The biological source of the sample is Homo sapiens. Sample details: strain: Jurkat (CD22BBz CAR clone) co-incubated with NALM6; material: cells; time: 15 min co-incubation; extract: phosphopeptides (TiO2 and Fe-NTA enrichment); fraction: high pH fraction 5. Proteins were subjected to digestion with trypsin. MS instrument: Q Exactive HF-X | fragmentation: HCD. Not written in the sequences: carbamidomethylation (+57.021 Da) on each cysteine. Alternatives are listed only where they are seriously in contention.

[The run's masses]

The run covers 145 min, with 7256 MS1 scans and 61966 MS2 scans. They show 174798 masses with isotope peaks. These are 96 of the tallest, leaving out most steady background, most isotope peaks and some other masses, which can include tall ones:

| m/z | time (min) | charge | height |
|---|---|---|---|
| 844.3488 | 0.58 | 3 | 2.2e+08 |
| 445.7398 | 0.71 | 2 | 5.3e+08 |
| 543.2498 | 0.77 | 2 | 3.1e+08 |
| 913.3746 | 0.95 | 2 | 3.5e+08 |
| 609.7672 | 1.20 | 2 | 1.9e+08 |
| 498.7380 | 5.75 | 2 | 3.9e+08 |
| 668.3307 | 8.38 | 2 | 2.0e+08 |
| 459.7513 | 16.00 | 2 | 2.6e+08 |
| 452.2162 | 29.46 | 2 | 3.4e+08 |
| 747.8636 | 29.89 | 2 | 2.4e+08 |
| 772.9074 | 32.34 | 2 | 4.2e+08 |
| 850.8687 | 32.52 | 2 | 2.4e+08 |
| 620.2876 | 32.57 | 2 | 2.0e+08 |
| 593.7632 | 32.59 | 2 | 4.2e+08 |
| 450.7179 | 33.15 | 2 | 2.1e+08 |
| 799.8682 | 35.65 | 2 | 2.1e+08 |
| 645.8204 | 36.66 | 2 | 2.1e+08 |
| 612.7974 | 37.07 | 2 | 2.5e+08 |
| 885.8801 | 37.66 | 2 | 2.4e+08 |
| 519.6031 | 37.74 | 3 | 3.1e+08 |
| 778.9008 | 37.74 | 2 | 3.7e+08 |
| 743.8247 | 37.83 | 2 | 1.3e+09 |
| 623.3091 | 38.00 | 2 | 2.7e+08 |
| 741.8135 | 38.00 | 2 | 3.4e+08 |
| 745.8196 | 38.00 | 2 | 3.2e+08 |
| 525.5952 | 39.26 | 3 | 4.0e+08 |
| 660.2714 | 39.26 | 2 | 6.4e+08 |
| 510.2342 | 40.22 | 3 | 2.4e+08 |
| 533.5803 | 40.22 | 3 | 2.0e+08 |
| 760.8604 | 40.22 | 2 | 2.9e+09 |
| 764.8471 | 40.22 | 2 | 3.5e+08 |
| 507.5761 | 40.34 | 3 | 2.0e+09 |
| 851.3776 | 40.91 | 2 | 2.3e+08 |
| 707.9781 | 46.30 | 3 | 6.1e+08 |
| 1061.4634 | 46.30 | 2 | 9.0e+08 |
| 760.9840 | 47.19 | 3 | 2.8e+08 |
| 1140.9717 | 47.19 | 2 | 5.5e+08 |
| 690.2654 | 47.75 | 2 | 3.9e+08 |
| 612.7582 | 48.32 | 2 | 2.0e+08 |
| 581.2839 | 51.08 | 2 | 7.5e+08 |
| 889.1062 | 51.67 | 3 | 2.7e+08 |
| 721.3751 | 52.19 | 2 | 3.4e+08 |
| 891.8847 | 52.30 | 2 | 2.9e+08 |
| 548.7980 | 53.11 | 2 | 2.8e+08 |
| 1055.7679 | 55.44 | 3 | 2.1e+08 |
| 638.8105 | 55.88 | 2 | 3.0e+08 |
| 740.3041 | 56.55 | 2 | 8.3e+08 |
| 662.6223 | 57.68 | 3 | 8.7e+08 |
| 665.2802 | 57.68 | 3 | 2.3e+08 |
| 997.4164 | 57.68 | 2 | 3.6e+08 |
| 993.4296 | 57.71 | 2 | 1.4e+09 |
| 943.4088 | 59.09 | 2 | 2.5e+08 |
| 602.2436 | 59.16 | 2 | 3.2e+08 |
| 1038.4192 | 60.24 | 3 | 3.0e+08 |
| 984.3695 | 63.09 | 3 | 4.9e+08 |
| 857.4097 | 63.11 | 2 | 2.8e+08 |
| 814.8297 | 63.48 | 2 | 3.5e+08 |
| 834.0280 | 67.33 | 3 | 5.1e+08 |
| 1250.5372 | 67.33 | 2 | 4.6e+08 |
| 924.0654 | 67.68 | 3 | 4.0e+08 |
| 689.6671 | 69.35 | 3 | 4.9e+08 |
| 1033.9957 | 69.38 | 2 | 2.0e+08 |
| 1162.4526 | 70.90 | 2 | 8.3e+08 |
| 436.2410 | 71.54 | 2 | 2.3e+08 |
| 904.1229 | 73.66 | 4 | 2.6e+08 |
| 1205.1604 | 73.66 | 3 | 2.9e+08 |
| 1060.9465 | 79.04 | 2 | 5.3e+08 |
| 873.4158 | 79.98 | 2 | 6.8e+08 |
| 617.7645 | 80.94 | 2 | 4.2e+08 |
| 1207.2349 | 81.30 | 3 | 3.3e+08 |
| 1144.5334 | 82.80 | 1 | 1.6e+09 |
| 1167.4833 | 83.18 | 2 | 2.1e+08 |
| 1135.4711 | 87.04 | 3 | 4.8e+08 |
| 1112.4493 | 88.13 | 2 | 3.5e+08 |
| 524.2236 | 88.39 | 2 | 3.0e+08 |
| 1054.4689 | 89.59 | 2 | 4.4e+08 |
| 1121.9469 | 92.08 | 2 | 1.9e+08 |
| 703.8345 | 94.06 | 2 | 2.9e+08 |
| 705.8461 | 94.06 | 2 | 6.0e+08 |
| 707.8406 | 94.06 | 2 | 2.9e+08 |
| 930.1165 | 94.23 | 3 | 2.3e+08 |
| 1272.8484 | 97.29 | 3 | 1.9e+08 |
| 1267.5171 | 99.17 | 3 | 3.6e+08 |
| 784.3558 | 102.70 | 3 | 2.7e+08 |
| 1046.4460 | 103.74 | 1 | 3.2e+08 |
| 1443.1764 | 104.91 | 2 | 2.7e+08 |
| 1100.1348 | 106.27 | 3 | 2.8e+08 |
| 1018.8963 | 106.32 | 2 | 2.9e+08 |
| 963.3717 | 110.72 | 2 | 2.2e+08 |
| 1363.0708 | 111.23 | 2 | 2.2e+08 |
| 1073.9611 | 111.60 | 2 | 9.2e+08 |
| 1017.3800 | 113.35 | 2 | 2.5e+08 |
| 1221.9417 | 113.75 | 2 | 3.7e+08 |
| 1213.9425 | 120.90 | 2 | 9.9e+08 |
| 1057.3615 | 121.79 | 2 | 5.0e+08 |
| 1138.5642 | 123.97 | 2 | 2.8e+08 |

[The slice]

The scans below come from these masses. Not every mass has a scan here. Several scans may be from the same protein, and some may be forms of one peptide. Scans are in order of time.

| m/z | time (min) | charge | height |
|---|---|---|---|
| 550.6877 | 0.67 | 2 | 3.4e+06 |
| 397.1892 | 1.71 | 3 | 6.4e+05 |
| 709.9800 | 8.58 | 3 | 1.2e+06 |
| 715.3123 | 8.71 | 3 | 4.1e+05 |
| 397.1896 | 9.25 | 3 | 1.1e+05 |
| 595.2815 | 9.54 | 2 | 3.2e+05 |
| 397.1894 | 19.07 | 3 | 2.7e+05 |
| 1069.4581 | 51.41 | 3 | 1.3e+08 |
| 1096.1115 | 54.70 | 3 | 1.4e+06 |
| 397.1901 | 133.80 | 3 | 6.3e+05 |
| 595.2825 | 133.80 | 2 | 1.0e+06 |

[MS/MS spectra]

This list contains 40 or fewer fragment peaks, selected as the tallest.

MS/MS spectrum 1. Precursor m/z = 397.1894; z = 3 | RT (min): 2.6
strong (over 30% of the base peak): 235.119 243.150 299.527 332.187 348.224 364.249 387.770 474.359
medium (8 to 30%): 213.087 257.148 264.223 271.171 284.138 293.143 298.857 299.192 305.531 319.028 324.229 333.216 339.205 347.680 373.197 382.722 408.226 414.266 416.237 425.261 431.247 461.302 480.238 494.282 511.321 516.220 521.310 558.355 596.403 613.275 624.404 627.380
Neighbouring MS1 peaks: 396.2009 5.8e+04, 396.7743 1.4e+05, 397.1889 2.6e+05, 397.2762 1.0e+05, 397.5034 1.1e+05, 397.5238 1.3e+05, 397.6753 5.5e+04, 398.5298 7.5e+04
Peak labels: 364.249 = y4; 461.302 = y5; 558.355 = y6; 480.238 = y9(2+); 271.171 = y6-17(2+); 627.380 = y7-98; 382.722 = y8-98(2+); 431.247 = y9-98(2+); 213.087 = b2-18
Top hit: ETPHS(+79.97)PPGGVK(+4.03), 99%

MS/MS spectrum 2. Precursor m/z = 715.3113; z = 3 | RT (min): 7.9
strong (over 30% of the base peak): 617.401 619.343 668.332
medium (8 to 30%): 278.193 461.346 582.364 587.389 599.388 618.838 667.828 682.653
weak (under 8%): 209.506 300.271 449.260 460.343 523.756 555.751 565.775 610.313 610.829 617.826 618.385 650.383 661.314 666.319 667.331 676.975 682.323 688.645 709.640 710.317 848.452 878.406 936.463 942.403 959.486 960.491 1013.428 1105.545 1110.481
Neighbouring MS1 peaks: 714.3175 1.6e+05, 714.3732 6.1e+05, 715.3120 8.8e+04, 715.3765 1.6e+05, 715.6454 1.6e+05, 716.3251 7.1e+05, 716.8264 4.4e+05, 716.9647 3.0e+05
Peak labels: 942.403 = y8; 1013.428 = y9; 1110.481 = y10; 555.751 = y10(2+); 878.406 = y8-64; 936.463 = b8-98; 682.653 = parent-98(3+); 709.640 = parent-17(3+)
Top hit: CGS(+79.97)PR(+6.02)EEK(+4.03)PAGEEAEM(+15.99)EK(+4.03), 60%

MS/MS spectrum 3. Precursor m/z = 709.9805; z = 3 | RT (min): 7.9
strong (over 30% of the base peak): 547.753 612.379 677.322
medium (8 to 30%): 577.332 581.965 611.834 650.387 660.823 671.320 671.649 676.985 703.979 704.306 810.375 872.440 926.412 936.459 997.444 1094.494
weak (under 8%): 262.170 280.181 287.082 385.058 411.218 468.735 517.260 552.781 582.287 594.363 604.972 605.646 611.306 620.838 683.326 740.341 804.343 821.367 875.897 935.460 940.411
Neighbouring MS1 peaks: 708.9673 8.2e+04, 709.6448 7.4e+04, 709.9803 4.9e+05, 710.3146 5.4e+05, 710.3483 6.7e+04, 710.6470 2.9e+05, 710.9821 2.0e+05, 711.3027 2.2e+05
Peak labels: 280.181 = y2; 411.218 = y3; 611.306 = y5; 740.341 = y6; 926.412 = y8; 997.444 = y9; 1094.494 = y10; 547.753 = y10(2+); 872.440 = y15(2+); 581.965 = y15(3+); 385.058 = b3; 262.170 = y2-18; 935.460 = y17-98(2+); 287.082 = b3-98; 804.343 = b7-98; 936.459 = b8-98; 468.735 = b8-98(2+); 517.260 = b9-98(2+); 552.781 = b10-98(2+); 810.375 = b15-98(2+); 875.897 = b16-98(2+); 940.411 = b17-98(2+); 677.322 = parent-98(3+); 703.979 = parent-18(3+); 704.306 = parent-17(3+); 650.387 = internal PR(+6.02)EEK(+4.03)
Top hit: CGS(+79.97)PR(+6.02)EEK(+4.03)PAGEEAEMEK(+4.03), 99%

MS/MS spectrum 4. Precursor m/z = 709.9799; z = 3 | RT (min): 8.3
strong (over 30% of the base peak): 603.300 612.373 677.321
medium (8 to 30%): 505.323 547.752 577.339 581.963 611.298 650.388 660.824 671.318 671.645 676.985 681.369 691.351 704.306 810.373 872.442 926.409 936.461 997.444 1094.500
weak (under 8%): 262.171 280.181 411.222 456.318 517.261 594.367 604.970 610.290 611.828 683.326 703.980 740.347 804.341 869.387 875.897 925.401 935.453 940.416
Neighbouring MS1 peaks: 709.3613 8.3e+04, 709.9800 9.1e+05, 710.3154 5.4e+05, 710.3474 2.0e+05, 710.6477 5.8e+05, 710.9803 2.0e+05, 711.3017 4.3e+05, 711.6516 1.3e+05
Same precursor as scan 3 and at about the same time. Recurring here: scan 3's y5, y6, y8, y9, y10, y10(2+), y15(2+) and y15(3+).
Peak labels: 280.181 = y2; 411.222 = y3; 611.298 = y5; 740.347 = y6; 869.387 = y7; 926.409 = y8; 997.444 = y9; 1094.500 = y10; 547.752 = y10(2+); 872.442 = y15(2+); 581.963 = y15(3+); 262.171 = y2-18; 804.341 = b7-98; 936.461 = b8-98; 517.261 = b9-98(2+); 810.373 = b15-98(2+); 875.897 = b16-98(2+); 940.416 = b17-98(2+); 677.321 = parent-98(3+); 703.980 = parent-18(3+); 704.306 = parent-17(3+); 650.388 = internal PR(+6.02)EEK(+4.03)
Top hit: CGS(+79.97)PR(+6.02)EEK(+4.03)PAGEEAEMEK(+4.03), 99%

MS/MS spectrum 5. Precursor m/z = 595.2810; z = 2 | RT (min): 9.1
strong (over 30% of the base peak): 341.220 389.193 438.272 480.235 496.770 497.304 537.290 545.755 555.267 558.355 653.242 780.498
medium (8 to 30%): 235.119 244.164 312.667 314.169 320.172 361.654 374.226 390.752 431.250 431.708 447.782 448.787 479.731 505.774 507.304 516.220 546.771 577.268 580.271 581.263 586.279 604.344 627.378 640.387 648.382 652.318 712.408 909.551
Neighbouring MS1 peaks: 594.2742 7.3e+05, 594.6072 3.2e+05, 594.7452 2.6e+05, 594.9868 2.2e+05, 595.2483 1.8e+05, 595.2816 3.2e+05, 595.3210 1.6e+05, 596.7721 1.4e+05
Peak labels: 558.355 = y6; 431.708 = y8(2+); 480.235 = y9(2+); 627.378 = y7-98; 431.250 = y9-98(2+); 586.279 = parent-18(2+)
Top hit: ETPHS(+79.97)PPGGVK(+4.03), 80%

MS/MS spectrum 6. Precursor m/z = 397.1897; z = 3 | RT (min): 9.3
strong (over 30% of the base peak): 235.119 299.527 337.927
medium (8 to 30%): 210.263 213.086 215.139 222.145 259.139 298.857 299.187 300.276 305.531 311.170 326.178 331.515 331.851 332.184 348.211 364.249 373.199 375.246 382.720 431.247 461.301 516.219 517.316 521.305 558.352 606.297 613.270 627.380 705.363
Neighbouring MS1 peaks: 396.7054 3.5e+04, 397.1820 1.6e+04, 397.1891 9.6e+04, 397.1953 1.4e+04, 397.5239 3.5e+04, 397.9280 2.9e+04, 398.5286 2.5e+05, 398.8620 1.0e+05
Same precursor as scan 1, but 7 min later. Recurring here: scan 1's y4, y5 and y6.
Peak labels: 364.249 = y4; 461.301 = y5; 558.352 = y6; 627.380 = y7-98; 382.720 = y8-98(2+); 431.247 = y9-98(2+); 213.086 = b2-18
Top hit: ETPHS(+79.97)PPGGVK(+4.03), 80%

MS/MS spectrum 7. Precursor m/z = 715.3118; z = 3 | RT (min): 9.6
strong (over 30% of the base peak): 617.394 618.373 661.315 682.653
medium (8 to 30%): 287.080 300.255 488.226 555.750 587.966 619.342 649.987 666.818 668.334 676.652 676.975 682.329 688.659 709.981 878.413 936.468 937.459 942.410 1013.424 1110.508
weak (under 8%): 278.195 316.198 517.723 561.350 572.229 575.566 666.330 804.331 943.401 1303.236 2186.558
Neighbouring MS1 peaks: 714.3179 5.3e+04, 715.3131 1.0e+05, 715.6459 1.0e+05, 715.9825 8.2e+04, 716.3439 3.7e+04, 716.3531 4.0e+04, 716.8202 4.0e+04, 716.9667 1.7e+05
Compared with scan 3, the neutral mass is about 15.99 Da heavier. Shifted by that mass, divided by the ion's charge: scan 3's y8 to 942.410, y9 to 1013.424, y10 to 1110.508, y10(2+) to 555.750.
Peak labels: 942.410 = y8; 1013.424 = y9; 1110.508 = y10; 555.750 = y10(2+); 517.723 = b8(2+); 287.080 = b3-98; 804.331 = b7-98; 936.468 = b8-98; 682.653 = parent-98(3+)
Top hit: CGS(+79.97)PR(+6.02)EEK(+4.03)PAGEEAEM(+15.99)EK(+4.03), 90%

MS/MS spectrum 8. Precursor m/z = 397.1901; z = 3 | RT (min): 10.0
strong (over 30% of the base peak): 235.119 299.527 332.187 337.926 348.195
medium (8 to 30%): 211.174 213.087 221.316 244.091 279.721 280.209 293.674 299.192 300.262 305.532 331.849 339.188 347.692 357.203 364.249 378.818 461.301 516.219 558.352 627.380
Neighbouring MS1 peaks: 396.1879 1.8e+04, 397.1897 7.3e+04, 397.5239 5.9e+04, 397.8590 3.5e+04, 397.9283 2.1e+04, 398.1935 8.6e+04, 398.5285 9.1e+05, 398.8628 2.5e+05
Same precursor as scan 1, but 7 min later. Shared peaks include that scan's y4, y5 and y6.
Peak labels: 364.249 = y4; 461.301 = y5; 558.352 = y6; 627.380 = y7-98; 213.087 = b2-18
Top hit: ETPHS(+79.97)PPGGVK(+4.03), 55%; ET(+79.97)PHSPPGGVK(+4.03), 35%
The fragments leave the site open.

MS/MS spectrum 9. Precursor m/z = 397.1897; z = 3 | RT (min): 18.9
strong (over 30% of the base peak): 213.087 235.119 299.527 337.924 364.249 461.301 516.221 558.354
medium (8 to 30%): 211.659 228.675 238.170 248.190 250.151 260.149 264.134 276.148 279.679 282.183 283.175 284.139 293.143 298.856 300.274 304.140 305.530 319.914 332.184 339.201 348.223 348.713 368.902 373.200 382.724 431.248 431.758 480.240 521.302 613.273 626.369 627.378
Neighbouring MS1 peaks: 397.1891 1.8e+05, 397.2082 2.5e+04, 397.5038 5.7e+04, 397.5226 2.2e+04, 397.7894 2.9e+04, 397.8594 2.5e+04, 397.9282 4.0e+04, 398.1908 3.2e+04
Same precursor as scan 1, but 16 min later. Recurring here: that scan's y4, y5, y6 and y9(2+).
Peak labels: 364.249 = y4; 461.301 = y5; 558.354 = y6; 279.679 = y6(2+); 480.240 = y9(2+); 627.378 = y7-98; 382.724 = y8-98(2+); 431.248 = y9-98(2+); 213.087 = b2-18
Top hit: ETPHS(+79.97)PPGGVK(+4.03), 98%

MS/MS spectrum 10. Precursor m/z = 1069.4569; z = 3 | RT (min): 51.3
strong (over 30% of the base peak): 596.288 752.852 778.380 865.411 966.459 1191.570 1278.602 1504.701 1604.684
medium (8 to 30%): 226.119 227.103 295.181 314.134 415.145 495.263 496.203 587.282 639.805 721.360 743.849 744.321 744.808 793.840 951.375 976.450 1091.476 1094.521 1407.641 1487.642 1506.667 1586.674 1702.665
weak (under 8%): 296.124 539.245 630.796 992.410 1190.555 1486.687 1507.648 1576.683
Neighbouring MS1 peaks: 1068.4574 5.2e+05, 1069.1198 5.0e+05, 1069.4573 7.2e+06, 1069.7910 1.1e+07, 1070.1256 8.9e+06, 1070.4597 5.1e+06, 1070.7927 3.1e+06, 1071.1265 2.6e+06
Peak labels: 295.181 = y2; 495.263 = y4; 721.360 = y6; 778.380 = y7; 865.411 = y8; 966.459 = y9; 1094.521 = y10; 1191.570 = y11; 596.288 = y11(2+); 1278.602 = y12; 639.805 = y12(2+); 1407.641 = y13; 1504.701 = y14; 752.852 = y14(2+); 1702.665 = b15; 539.245 = y10-17(2+); 587.282 = y11-18(2+); 630.796 = y12-18(2+); 1486.687 = y14-18; 743.849 = y14-18(2+); 415.145 = b4-98; 951.375 = b9-98; 1604.684 = b15-98; 226.119 = internal PQ; 227.103 = internal PE; 296.124 = internal PES-18; 314.134 = internal PES
Top hit: S(+79.97)SEEVDGQHPAQEEVPESPQTSGPEAENR(+6.02), 65%; SS(+79.97)EEVDGQHPAQEEVPESPQTSGPEAENR(+6.02), 25%
The fragments leave the site open.

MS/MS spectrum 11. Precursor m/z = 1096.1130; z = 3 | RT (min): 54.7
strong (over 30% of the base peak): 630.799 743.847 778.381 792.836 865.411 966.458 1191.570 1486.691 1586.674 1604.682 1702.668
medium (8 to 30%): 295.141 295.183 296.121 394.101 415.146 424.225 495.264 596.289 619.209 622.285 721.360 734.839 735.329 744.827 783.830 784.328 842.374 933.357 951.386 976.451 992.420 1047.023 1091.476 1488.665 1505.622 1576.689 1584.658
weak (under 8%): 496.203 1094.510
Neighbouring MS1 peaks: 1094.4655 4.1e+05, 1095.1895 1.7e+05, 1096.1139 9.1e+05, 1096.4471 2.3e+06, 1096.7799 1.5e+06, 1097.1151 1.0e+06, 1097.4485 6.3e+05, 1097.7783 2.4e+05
Peak labels: 295.183 = y2; 424.225 = y3; 495.264 = y4; 721.360 = y6; 778.381 = y7; 865.411 = y8; 966.458 = y9; 1094.510 = y10; 1191.570 = y11; 596.289 = y11(2+); 1584.658 = y14; 792.836 = y14(2+); 842.374 = y15(2+); 1702.668 = b15; 630.799 = y12-98(2+); 1486.691 = y14-98; 743.847 = y14-98(2+); 783.830 = y14-18(2+); 784.328 = y14-17(2+); 415.146 = b4-98; 951.386 = b9-98; 1505.622 = b14-98; 1604.682 = b15-98; 394.101 = internal PES(+79.97); 619.209 = internal PES(+79.97)PQ
Top hit: S(+79.97)SEEVDGQHPAQEEVPES(+79.97)PQTSGPEAENR(+6.02), 70%; SS(+79.97)EEVDGQHPAQEEVPES(+79.97)PQTSGPEAENR(+6.02), 30%
The fragments leave the site open.

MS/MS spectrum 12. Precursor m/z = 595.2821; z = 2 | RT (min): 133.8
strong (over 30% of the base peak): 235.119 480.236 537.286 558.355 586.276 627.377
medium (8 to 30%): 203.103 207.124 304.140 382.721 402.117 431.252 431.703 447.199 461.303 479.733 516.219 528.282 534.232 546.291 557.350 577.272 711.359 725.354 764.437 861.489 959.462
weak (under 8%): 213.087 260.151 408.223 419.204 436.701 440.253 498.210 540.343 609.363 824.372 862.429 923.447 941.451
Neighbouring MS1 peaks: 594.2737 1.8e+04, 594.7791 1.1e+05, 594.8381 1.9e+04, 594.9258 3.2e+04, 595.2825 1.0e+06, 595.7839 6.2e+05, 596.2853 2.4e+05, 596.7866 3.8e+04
Same neutral mass as scan 9, at another charge, but 115 min later. The peaks in common include scan 9's y5, y6 and y9(2+).
Peak labels: 461.303 = y5; 558.355 = y6; 725.354 = y7; 959.462 = y9; 480.236 = y9(2+); 627.377 = y7-98; 764.437 = y8-98; 382.721 = y8-98(2+); 861.489 = y9-98; 431.252 = y9-98(2+); 213.087 = b2-18; 447.199 = b4-18; 534.232 = b5-98; 941.451 = b10-98; 203.103 = a2; 546.291 = parent-98(2+); 586.276 = parent-18(2+); 207.124 = internal PH-28; 235.119 = internal PH; 402.117 = internal PHS(+79.97); 408.223 = internal PPGGV
Top hit: ETPHS(+79.97)PPGGVK(+4.03), 99%

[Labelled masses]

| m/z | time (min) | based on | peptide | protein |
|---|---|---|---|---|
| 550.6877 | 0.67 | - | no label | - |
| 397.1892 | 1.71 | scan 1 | ETPHS(+79.97)PPGGVK(+4.03) | RCSD1 |
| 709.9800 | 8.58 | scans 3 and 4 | CGS(+79.97)PR(+6.02)EEK(+4.03)PAGEEAEMEK(+4.03) | RCSD1 |
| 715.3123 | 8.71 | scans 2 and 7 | CGS(+79.97)PR(+6.02)EEK(+4.03)PAGEEAEM(+15.99)EK(+4.03) | RCSD1 |
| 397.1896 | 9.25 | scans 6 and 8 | ETPHS(+79.97)PPGGVK(+4.03) (uncertain) | RCSD1, if the peptide is right |
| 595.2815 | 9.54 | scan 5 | ETPHS(+79.97)PPGGVK(+4.03) (uncertain) | RCSD1, if the peptide is right |
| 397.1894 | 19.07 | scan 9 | ETPHS(+79.97)PPGGVK(+4.03) | RCSD1 |
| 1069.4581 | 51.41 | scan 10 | S(+79.97)SEEVDGQHPAQEEVPESPQTSGPEAENR(+6.02) (site uncertain) | RCSD1 |
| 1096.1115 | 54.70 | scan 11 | S(+79.97)SEEVDGQHPAQEEVPES(+79.97)PQTSGPEAENR(+6.02) (site uncertain) | RCSD1 |
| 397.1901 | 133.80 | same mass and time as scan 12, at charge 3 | ETPHS(+79.97)PPGGVK(+4.03) | RCSD1 |
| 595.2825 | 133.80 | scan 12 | ETPHS(+79.97)PPGGVK(+4.03) | RCSD1 |

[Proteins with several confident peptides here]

- Scans 1, 3, 4, 7, 8, 9, 10, 11 and 12: 3 peptides of CapZ-interacting protein (RCSD1, Q6JBY9). These scans cover residues 267-313 and 347-357 of its 416 residues. Scans 2, 5 and 6 may belong here too.